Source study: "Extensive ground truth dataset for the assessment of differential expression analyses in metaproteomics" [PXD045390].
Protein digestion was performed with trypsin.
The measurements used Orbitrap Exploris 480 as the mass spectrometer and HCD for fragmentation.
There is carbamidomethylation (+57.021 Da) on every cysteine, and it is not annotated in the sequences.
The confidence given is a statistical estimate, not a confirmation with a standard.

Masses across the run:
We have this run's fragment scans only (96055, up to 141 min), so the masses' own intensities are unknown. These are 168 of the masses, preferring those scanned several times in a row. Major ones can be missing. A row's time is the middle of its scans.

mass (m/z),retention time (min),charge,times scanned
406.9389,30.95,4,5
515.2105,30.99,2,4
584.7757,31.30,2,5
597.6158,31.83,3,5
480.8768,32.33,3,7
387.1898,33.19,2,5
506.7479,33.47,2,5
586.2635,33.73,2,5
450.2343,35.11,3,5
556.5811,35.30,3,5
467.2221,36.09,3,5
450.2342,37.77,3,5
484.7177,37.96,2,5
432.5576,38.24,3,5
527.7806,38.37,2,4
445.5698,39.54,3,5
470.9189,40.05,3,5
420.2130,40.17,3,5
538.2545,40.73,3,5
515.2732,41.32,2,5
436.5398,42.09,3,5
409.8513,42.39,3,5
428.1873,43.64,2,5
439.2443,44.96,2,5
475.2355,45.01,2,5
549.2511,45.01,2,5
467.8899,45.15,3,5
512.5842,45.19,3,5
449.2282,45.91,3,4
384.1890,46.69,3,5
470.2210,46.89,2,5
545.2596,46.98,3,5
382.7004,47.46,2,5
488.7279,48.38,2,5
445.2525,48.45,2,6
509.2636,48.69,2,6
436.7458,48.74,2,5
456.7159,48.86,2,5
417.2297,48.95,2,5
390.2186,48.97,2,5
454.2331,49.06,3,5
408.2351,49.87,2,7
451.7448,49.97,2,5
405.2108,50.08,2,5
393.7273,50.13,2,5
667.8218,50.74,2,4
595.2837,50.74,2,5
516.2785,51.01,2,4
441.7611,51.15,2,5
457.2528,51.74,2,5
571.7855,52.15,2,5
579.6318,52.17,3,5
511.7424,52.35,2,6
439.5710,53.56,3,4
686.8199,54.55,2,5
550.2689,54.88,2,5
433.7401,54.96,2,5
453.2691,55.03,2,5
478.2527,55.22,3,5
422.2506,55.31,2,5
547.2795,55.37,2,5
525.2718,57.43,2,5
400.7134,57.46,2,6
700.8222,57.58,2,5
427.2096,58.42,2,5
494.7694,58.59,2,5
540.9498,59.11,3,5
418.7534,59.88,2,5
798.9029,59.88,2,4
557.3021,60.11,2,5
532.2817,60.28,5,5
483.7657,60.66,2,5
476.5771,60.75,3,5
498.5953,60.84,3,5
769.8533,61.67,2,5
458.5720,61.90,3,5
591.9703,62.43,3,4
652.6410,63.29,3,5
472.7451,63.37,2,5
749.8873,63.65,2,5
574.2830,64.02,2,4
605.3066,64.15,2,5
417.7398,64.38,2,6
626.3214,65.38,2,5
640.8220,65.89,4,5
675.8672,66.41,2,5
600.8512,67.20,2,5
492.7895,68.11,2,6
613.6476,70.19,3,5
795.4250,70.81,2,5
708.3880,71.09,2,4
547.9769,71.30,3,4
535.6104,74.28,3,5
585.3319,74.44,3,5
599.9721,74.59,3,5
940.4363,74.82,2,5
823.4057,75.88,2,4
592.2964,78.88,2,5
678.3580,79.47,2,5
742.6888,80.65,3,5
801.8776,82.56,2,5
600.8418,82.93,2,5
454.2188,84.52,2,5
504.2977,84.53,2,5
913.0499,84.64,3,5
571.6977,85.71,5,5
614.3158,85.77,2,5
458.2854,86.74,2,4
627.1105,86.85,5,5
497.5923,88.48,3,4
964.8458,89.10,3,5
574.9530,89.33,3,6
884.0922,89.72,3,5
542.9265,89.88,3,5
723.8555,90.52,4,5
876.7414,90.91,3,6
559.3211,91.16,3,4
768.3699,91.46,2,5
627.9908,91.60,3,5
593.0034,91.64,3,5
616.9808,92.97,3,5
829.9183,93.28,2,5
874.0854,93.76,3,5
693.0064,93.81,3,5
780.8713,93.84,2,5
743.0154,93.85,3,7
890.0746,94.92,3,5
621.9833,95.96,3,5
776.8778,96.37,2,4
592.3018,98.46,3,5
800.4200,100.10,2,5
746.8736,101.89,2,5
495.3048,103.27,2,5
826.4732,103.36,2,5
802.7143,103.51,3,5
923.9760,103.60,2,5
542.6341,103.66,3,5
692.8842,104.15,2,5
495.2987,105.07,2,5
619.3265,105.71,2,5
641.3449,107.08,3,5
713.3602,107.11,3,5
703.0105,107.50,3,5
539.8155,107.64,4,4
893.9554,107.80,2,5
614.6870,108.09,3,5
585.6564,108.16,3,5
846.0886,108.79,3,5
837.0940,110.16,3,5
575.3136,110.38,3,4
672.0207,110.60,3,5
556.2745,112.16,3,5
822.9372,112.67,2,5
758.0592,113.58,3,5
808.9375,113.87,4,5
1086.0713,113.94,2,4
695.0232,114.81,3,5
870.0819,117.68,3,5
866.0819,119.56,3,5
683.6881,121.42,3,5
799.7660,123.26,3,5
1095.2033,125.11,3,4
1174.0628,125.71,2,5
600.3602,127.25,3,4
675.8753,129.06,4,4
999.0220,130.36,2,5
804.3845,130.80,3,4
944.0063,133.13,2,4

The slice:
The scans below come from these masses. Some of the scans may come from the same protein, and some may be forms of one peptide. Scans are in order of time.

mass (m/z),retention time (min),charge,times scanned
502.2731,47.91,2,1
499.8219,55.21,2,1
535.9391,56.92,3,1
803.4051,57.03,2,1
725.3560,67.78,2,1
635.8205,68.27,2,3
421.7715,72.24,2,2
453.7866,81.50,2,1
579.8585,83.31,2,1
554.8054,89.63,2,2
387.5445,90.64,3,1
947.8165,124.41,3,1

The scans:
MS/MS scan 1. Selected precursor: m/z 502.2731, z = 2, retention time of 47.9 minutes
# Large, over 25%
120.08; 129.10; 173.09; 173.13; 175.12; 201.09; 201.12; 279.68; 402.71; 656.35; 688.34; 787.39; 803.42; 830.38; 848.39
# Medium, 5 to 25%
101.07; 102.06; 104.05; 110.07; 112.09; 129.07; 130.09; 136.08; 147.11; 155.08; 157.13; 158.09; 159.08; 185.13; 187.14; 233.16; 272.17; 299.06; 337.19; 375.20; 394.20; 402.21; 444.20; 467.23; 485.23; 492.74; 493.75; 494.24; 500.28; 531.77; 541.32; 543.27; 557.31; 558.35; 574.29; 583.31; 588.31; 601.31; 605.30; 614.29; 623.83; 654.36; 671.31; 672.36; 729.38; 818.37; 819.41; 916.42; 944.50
Annotated peaks: 147.11: y1+ +K | 444.20: y3+ +CH | 543.27: y4+ +V | 656.35: y5+ +I | 803.42: y6+ +F | 402.21: y6++ | 201.12: b2+ +TV | 129.10: y1-H2O+ | 130.09: y1-NH3+ | 173.13: a2+ | 110.07: imm. H | 120.08: imm. F
Peptide: TVFIVCHK
Assignment confidence: 99%
Close rivals: none found
Protein: Uncharacterized protein (E0H31_19190, A0A8G2MRU2, Rhizobium leguminosarum)
Apparently also in the isolation window: KEIETAFNAQAER, 3+, precursor 502.92. Ions: 175.12: y1+ | 375.20: y3+ | 574.29: y5+ | 601.31: b5+ | 672.36: b6+

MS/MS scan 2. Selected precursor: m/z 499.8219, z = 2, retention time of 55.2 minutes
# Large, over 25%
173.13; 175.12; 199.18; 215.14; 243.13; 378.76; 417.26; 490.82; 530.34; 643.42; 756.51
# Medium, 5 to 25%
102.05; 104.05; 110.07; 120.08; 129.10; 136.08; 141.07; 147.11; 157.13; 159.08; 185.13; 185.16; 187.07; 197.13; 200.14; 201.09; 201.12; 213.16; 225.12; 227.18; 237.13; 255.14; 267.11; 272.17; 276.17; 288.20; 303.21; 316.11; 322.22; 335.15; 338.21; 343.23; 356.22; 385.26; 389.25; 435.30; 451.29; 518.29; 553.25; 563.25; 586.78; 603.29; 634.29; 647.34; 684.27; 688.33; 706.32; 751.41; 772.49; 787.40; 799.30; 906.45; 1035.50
Annotated peaks: 175.12: y1+ +R | 303.21: y2+ +K | 417.26: y3+ +N | 530.34: y4+ +I | 643.42: y5+ +I | 322.22: y5++ | 756.51: y6+ +L | 378.76: y6++ | 435.30: y7++ +L | 243.13: b2+ +EL | 356.22: b3+ +L | 225.12: b2-H2O+ | 338.21: b3-H2O+ | 451.29: b4-H2O+ | 102.05: a1+ | 215.14: a2+ | 490.82: precursor-H2O++
Peptide: ELLIINKR
Assignment confidence: 98%
Close rivals: none found
Protein: PTS phosphocarrier protein HPr (RL0032, Q1MNC5, Rhizobium johnstonii)
Apparently also in the isolation window: ILVHETGTEELTR, 3+, precursor 499.94. Ions: 227.18: b2+ | 276.17: y2+ | 389.25: y3+ | 518.29: y4+ | 647.34: y5+ | 906.45: y8+ | 1035.50: y9+

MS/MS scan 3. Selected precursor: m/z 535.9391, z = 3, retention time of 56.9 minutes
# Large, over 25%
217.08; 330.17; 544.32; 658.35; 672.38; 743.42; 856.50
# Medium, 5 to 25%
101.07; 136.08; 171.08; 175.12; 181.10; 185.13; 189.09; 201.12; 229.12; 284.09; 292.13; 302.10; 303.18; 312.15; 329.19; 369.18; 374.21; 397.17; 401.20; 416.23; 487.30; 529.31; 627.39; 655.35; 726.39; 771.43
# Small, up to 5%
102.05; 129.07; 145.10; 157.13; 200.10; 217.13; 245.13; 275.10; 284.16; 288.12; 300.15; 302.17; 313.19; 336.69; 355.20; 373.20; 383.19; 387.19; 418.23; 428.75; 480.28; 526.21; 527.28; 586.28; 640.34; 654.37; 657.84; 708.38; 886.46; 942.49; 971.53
Annotated peaks: 175.12: y1+ +R | 627.39: y5+ | 942.49: y8+ +AED | 657.84: y11++ +PFQ | 292.13: b2+ +YQ | 275.10: b2-NH3+ | 101.07: imm. Q | 102.05: imm. E | 136.08: imm. Y
Peptide: YQPFQAEDPVQKR
Assignment confidence: 90%
Close rivals: none found
Protein: Uncharacterized protein (E0H31_19190, A0A8G2MRU2, Rhizobium leguminosarum)
Apparently also in the isolation window: TDLAQGLAQR, 2+, precursor 536.79. Ions: 217.08: b2+ | 303.18: y2+ | 330.17: b3+ | 374.21: y3+ | 401.20: b4+ | 487.30: y4+ | 544.32: y5+ | 586.28: b6+ | 672.38: y6+ | 743.42: y7+ | 856.50: y8+ | 971.53: y9+

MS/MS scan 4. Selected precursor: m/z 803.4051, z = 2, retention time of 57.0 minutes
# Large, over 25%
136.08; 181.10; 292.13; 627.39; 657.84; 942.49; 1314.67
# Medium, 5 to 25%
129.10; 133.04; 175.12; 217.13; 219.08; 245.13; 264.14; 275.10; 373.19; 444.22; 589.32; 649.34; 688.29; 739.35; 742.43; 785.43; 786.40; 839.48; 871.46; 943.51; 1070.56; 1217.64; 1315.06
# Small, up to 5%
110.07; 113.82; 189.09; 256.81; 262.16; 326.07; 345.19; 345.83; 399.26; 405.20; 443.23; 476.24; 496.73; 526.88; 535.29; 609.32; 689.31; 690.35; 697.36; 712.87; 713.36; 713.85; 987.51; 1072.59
The same neutral mass as scan 3, in a different charge state and at about the same time. Recurring here: scan 3's b2+, y1+, y5+, y8+ and y11++.
Annotated peaks: 175.12: y1+ +R | 627.39: y5+ | 742.43: y6+ +D | 871.46: y7+ +E | 942.49: y8+ +A | 1070.56: y9+ +Q | 1217.64: y10+ +F | 609.32: y10++ | 1314.67: y11+ +P | 657.84: y11++ | 292.13: b2+ +YQ | 649.34: y11-NH3++ | 712.87: y12-H2O++ | 713.36: y12-NH3++ | 275.10: b2-NH3+ | 264.14: a2+ | 217.13: internal PF-CO | 245.13: internal PF | 373.19: internal QPF | 444.22: internal PFQA | 688.29: internal PFQAED | 136.08: imm. Y
Peptide: YQPFQAEDPVQKR
Assignment confidence: 99%
Close rivals: none found
Protein: Uncharacterized protein (E0H31_19190, A0A8G2MRU2, Rhizobium leguminosarum)

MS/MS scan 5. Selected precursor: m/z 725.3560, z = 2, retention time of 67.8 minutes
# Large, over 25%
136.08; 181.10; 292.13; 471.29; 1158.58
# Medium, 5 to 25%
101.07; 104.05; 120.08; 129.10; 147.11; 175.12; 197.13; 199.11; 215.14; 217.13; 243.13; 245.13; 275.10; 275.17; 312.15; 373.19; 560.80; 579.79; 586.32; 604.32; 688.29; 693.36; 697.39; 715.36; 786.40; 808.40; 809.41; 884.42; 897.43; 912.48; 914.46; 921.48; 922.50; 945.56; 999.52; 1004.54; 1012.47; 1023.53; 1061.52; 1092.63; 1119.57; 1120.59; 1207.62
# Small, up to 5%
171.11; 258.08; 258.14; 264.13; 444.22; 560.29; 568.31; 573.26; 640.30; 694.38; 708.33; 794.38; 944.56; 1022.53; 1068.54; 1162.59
Relative to scan 3, the neutral mass is about 156.10 Da lighter. The peaks in common include that scan's b2+. Shifted by that mass, divided by the ion's charge: scan 3's y5+ to 471.29 (y4+ here), y8+ to 786.40 (y7+ here), y11++ to 579.79 (y10++ here).
Annotated peaks: 147.11: y1+ +K | 275.17: y2+ +Q | 471.29: y4+ +PV | 586.32: y5+ +D | 715.36: y6+ +E | 786.40: y7+ +A | 914.46: y8+ +Q | 1061.52: y9+ +F | 1158.58: y10+ +P | 579.79: y10++ | 292.13: b2+ +YQ | 129.10: y1-H2O+ | 258.14: y2-NH3+ | 568.31: y5-H2O+ | 897.43: y8-NH3+ | 275.10: b2-NH3+ | 264.13: a2+ | 197.13: internal PV | 217.13: internal PF-CO | 245.13: internal PF | 312.15: internal DPV | 373.19: internal QPF | 444.22: internal PFQA | 573.26: internal PFQAE | 688.29: internal PFQAED | 101.07: imm. Q | 120.08: imm. F | 136.08: imm. Y
Peptide: YQPFQAEDPVQK
Assignment confidence: 99%
Close rivals: none found
Protein: Uncharacterized protein (E0H31_19190, A0A8G2MRU2, Rhizobium leguminosarum)

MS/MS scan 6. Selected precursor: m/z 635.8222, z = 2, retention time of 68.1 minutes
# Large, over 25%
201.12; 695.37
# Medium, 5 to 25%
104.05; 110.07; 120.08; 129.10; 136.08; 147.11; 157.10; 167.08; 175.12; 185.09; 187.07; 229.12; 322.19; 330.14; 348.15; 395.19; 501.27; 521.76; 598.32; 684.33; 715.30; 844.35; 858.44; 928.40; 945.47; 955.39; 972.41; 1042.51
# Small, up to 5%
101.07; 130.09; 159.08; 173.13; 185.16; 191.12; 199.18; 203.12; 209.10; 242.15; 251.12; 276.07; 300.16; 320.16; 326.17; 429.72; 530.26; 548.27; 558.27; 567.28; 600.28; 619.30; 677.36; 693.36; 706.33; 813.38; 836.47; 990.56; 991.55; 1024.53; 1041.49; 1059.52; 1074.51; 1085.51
Annotated peaks: 147.11: y1+ +K | 501.27: y5+ | 598.32: y6+ +P | 695.37: y7+ +P | 858.44: y8+ +Y | 429.72: y8++ | 945.47: y9+ +S | 1042.51: y10+ +P | 521.76: y10++ | 229.12: b2+ +DL | 326.17: b3+ +P | 129.10: y1-H2O+ | 130.09: y1-NH3+ | 677.36: y7-H2O+ | 395.19: b4-H2O+ | 201.12: a2+ | 157.10: internal PS-CO | 159.08: internal EG-CO | 167.08: internal PS-H2O | 185.09: internal PS | 187.07: internal EG | 136.08: imm. Y
Peptide: DLPSYPPPEGAK
Assignment confidence: 99%
Close rivals: none found
Protein: Uncharacterized protein (E0H31_19190, A0A8G2MRU2, Rhizobium leguminosarum)

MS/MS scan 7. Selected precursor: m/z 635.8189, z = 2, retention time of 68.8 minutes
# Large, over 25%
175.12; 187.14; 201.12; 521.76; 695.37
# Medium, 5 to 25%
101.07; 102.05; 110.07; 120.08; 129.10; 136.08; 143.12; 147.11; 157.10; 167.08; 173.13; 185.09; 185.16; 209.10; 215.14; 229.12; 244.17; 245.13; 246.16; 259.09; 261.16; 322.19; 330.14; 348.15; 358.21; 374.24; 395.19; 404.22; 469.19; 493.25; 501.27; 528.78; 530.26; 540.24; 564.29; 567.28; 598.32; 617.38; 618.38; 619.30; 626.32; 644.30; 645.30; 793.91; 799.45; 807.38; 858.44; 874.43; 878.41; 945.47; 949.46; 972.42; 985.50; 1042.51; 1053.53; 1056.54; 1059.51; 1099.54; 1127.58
The same precursor as scan 6. Shared peaks include scan 6's y1+, y5+, y6+, y7+, y8+, y9+, y10+ and y10++.
Annotated peaks: 147.11: y1+ +K | 404.22: y4+ +EGA | 501.27: y5+ +P | 598.32: y6+ +P | 695.37: y7+ +P | 858.44: y8+ +Y | 945.47: y9+ +S | 1042.51: y10+ +P | 521.76: y10++ | 229.12: b2+ +DL | 129.10: y1-H2O+ | 395.19: b4-H2O+ | 201.12: a2+ | 102.05: imm. E | 136.08: imm. Y
Peptide: DLPSYPPPEGAK
Assignment confidence: 99%
Close rivals: none found
Protein: Uncharacterized protein (E0H31_19190, A0A8G2MRU2, Rhizobium leguminosarum)

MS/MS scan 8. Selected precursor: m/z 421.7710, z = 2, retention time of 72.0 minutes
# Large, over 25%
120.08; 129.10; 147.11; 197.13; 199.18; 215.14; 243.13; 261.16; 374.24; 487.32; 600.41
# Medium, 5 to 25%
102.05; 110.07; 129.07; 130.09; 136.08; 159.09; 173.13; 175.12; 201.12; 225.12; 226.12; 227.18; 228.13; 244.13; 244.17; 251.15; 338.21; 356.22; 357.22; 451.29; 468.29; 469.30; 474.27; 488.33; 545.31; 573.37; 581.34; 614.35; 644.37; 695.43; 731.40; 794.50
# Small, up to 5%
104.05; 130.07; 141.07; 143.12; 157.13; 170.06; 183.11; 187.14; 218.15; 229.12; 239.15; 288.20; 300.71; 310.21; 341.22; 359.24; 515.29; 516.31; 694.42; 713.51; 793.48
Annotated peaks: 147.11: y1+ +K | 261.16: y2+ +N | 374.24: y3+ +I | 487.32: y4+ +I | 244.17: y4++ | 600.41: y5+ +L | 300.71: y5++ | 243.13: b2+ +EL | 356.22: b3+ +L | 469.30: b4+ +I | 129.10: y1-H2O+ | 130.09: y1-NH3+ | 244.13: y2-NH3+ | 357.22: y3-NH3+ | 225.12: b2-H2O+ | 338.21: b3-H2O+ | 451.29: b4-H2O+ | 102.05: a1+ | 215.14: a2+ | 199.18: internal LL-CO | 227.18: internal LL | 228.13: internal IN | 341.22: internal IIN
Peptide: ELLIINK
Assignment confidence: 25%
Close rivals: ELIIINK (confidence 25%); ELILLNK (confidence 25%)
These differ only by I and L, which have the same mass.
Protein: PTS phosphocarrier protein HPr (RL0032, Q1MNC5, Rhizobium johnstonii), if the peptide is right

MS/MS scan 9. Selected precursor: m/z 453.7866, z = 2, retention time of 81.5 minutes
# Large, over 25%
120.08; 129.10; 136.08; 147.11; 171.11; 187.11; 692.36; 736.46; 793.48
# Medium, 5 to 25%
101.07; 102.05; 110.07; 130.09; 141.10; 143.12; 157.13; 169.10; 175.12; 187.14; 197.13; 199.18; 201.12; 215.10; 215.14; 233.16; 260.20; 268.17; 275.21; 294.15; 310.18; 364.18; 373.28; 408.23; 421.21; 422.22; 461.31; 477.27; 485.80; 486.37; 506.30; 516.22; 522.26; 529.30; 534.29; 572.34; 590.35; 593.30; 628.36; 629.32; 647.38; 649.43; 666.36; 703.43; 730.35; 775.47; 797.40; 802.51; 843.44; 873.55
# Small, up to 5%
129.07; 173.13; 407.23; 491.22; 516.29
Annotated peaks: 147.11: y1+ +K | 260.20: y2+ +I | 373.28: y3+ +L | 486.37: y4+ +L | 649.43: y5+ +Y | 736.46: y6+ +S | 793.48: y7+ +G | 171.11: b2+ +LG | 421.21: b4+ +SY | 534.29: b5+ +L | 647.38: b6+ +L | 129.10: y1-H2O+ | 130.09: y1-NH3+ | 775.47: y7-H2O+ | 143.12: a2+ | 506.30: a5+ | 364.18: internal SYL | 477.27: internal SYLL | 136.08: imm. Y
Peptide: LGSYLLIK
Assignment confidence: 99%
Close rivals: none found
Protein: Uncharacterized protein (E0H31_19190, A0A8G2MRU2, Rhizobium leguminosarum)
Apparently also in the isolation window: TIRPM[+15.9949]DLPAVIESVKK, 4+, precursor 454.01. Ions: 215.14: b2+ | 275.21: y2+ | 461.31: y4+ | 590.35: y5+ | 703.43: y6+ | 730.35: b6+ | 802.51: y7+ | 843.44: b7+ | 873.55: y8+

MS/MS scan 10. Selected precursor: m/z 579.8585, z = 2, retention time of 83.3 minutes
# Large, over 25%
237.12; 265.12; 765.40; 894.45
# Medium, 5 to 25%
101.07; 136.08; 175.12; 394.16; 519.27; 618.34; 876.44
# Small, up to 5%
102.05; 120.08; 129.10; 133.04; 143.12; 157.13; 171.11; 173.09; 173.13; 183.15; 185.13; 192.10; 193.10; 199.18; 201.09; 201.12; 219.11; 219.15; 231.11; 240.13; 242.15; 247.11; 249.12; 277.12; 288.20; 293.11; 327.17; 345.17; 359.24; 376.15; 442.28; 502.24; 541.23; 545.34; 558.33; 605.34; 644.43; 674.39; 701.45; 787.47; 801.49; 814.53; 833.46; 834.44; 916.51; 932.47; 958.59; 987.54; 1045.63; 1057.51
Annotated peaks: 644.43: y6+ | 701.45: y7+ +G | 814.53: y8+ +L | 958.59: y10+ +GS | 1045.63: y11+ +S | 201.12: b2+ +LS | 129.10: y1-H2O+ | 240.13: b3-H2O+ | 327.17: b4-H2O+ | 173.13: a2+
Peptide: LSGSLGTIVIAK
Assignment confidence: 60%
Close rivals: LSGSLGTLVIAK (confidence 30%)
These differ only by I and L, which have the same mass.
Protein: Uncharacterized protein (E0H31_19190, A0A8G2MRU2, Rhizobium leguminosarum)
Apparently also in the isolation window: TYEFVCALR, 2+, precursor 579.78. Ions: 175.12: y1+ | 265.12: b2+ | 288.20: y2+ | 359.24: y3+ | 394.16: b3+ | 519.27: y4+ | 541.23: b4+ | 618.34: y5+ | 765.40: y6+ | 894.45: y7+ | 1057.51: y8+

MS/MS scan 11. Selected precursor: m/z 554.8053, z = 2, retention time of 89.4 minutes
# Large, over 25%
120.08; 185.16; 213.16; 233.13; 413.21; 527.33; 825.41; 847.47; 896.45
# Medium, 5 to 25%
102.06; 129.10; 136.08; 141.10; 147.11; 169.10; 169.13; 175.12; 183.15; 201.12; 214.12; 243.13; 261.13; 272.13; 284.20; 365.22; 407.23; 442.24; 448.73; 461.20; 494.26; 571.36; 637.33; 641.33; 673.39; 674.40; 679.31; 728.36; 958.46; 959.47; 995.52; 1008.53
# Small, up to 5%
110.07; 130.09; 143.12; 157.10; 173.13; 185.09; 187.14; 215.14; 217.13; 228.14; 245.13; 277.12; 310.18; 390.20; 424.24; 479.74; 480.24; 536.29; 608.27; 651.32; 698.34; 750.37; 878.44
Annotated peaks: 147.11: y1+ +K | 365.22: y3+ +FA | 494.26: y4+ +E | 641.33: y5+ +F | 728.36: y6+ +S | 825.41: y7+ +P | 413.21: y7++ | 896.45: y8+ +A | 448.73: y8++ | 995.52: y9+ +V | 213.16: b2+ +LV | 284.20: b3+ +A | 129.10: y1-H2O+ | 130.09: y1-NH3+ | 201.12: y2-NH3+ | 878.44: y8-H2O+ | 185.16: a2+ | 141.10: internal AP-CO | 157.10: internal PS-CO | 169.10: internal AP | 185.09: internal PS | 277.12: internal FE | 461.20: internal PSFE | 608.27: internal PSFEF | 679.31: internal PSFEFA | 102.06: imm. E | 120.08: imm. F
Peptide: LVAPSFEFAK
Assignment confidence: 99%
Close rivals: none found
Protein: Uncharacterized protein (E0H31_19190, A0A8G2MRU2, Rhizobium leguminosarum)

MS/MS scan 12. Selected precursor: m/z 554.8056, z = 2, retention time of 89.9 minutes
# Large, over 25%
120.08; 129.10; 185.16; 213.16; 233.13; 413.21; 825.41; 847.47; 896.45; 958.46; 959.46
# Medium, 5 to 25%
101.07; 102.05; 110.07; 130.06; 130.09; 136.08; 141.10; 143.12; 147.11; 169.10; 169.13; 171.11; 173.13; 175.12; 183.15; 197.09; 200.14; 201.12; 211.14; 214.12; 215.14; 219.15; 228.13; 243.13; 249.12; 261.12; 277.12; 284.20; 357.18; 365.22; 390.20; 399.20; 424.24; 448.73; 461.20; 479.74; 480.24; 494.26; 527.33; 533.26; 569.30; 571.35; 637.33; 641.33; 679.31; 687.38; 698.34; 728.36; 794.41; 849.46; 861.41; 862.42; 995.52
The same precursor as scan 11 and at about the same time. Recurring here: scan 11's y4+, y5+, y6+, y7+, y7++, y8+, y8++ and y9+.
Annotated peaks: 147.11: y1+ +K | 365.22: y3+ +FA | 494.26: y4+ +E | 641.33: y5+ +F | 728.36: y6+ +S | 825.41: y7+ +P | 413.21: y7++ | 896.45: y8+ +A | 448.73: y8++ | 995.52: y9+ +V | 213.16: b2+ +LV | 284.20: b3+ +A | 129.10: y1-H2O+ | 130.09: y1-NH3+ | 200.14: y2-H2O+ | 201.12: y2-NH3+ | 185.16: a2+ | 141.10: internal AP-CO | 143.12: internal VA-CO | 169.10: internal AP | 171.11: internal VA | 249.12: internal FE-CO | 277.12: internal FE | 461.20: internal PSFE | 679.31: internal PSFEFA | 102.05: imm. E | 120.08: imm. F
Peptide: LVAPSFEFAK
Assignment confidence: 99%
Close rivals: none found
Protein: Uncharacterized protein (E0H31_19190, A0A8G2MRU2, Rhizobium leguminosarum)
Apparently also in the isolation window: VNLEFVPYEGLHDK, 3+, precursor 553.95. Ions: 214.12: b2+ | 399.20: y3+ | 569.30: y5+ | 698.34: y6+ | 861.41: y7+ | 958.46: y8+

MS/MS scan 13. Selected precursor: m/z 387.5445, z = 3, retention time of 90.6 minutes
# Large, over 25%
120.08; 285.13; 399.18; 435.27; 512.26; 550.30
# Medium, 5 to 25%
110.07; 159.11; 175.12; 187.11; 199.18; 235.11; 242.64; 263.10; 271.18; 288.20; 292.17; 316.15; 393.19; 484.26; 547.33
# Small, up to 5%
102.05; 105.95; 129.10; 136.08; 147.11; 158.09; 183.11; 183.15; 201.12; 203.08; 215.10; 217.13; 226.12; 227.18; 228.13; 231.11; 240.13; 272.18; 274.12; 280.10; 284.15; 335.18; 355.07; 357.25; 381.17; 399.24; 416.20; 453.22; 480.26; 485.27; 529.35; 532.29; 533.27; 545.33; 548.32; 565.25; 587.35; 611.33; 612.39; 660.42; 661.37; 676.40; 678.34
Annotated peaks: 175.12: y1+ +R | 288.20: y2+ +L | 435.27: y3+ +F | 550.30: y4+ +D | 285.13: b2+ +FH | 399.18: b3+ +N | 512.26: b4+ +I | 611.33: b5+ +V | 158.09: y1-NH3+ | 271.18: y2-NH3+ | 532.29: y4-H2O+ | 533.27: y4-NH3+ | 381.17: b3-H2O+ | 484.26: a4+ | 187.11: internal VD-CO | 215.10: internal VD | 228.13: internal NI | 235.11: internal DF-CO | 263.10: internal DF | 110.07: imm. H | 120.08: imm. F
Peptide: FHNIVDFLR
Assignment confidence: 99%
Close rivals: none found
Protein: Uncharacterized protein (E0H31_19190, A0A8G2MRU2, Rhizobium leguminosarum)

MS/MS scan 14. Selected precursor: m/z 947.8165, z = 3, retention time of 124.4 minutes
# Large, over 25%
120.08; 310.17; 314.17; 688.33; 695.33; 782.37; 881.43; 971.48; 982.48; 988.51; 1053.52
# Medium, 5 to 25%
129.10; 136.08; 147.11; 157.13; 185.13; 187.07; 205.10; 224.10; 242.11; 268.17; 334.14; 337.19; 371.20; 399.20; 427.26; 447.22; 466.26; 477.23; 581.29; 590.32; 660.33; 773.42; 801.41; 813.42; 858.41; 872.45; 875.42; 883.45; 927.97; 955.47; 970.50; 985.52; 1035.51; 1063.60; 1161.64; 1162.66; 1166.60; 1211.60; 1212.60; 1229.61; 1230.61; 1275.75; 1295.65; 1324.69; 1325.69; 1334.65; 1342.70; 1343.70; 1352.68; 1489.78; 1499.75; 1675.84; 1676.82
Annotated peaks: 147.11: y1+ +K | 310.17: y2+ +Y | 466.26: y4+ +GV | 581.29: y5+ +D | 695.33: y6+ +N | 782.37: y7+ +S | 881.43: y8+ +V | 982.48: y9+ +T | 1053.52: y10+ +A | 1166.60: y11+ +I | 1295.65: y12+ +E | 1352.68: y13+ +G | 1499.75: y14+ +F | 185.13: b2+ +IA | 314.17: b3+ +E | 427.26: b4+ +L | 590.32: b5+ +Y | 875.42: b8+ +GNN | 988.51: b9+ +L | 1229.61: b12+ +PGS | 1342.70: b13+ +L | 1489.78: b14+ +F | 1675.84: b16+ +GE | 129.10: y1-H2O+ | 1035.51: y10-H2O+ | 1334.65: y13-H2O+ | 858.41: b8-NH3+ | 970.50: b9-H2O+ | 971.48: b9-NH3+ | 1211.60: b12-H2O+ | 1212.60: b12-NH3+ | 1324.69: b13-H2O+ | 1325.69: b13-NH3+ | 157.13: a2+ | 187.07: internal GE | 205.10: internal FG | 224.10: internal PGS-H2O | 242.11: internal PGS | 268.17: internal LPG | 334.14: internal FGE | 399.20: internal GNNL | 447.22: internal LFGE | 477.23: internal AELY | 120.08: imm. F | 136.08: imm. Y | 1230.61: b12+ isotope | 1343.70: b13+ isotope
Peptide: IAELYGNNLPGSLFGEIATVSNDGVYK
Assignment confidence: 99%
Close rivals: none found
Protein: Uncharacterized protein (E0H31_19190, A0A8G2MRU2, Rhizobium leguminosarum)

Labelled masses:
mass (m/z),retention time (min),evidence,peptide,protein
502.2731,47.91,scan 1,TVFIVCHK,Uncharacterized protein (A0A8G2MRU2)
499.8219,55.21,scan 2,ELLIINKR,PTS phosphocarrier protein HPr (Q1MNC5)
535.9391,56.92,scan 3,YQPFQAEDPVQKR,Uncharacterized protein (A0A8G2MRU2)
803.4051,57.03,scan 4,YQPFQAEDPVQKR,Uncharacterized protein (A0A8G2MRU2)
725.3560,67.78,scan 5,YQPFQAEDPVQK,Uncharacterized protein (A0A8G2MRU2)
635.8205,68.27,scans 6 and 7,DLPSYPPPEGAK,Uncharacterized protein (A0A8G2MRU2)
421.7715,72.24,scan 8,ELLIINK (only a guess),"PTS phosphocarrier protein HPr (Q1MNC5), if the peptide is right"
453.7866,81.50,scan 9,LGSYLLIK,Uncharacterized protein (A0A8G2MRU2)
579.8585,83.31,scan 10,LSGSLGTIVIAK (I or L uncertain),Uncharacterized protein (A0A8G2MRU2)
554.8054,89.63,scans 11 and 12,LVAPSFEFAK,Uncharacterized protein (A0A8G2MRU2)
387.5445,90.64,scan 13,FHNIVDFLR,Uncharacterized protein (A0A8G2MRU2)
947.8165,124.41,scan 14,IAELYGNNLPGSLFGEIATVSNDGVYK,Uncharacterized protein (A0A8G2MRU2)

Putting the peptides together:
- Scans 1, 3, 4, 5, 6, 7, 9, 10, 11, 12, 13 and 14: 9 peptides of Uncharacterized protein (E0H31_19190, A0A8G2MRU2, Rhizobium leguminosarum). These scans cover residues 2-21, 55-66, 143-151, 198-207, 209-221, 230-237 and 239-265 of its 268 residues.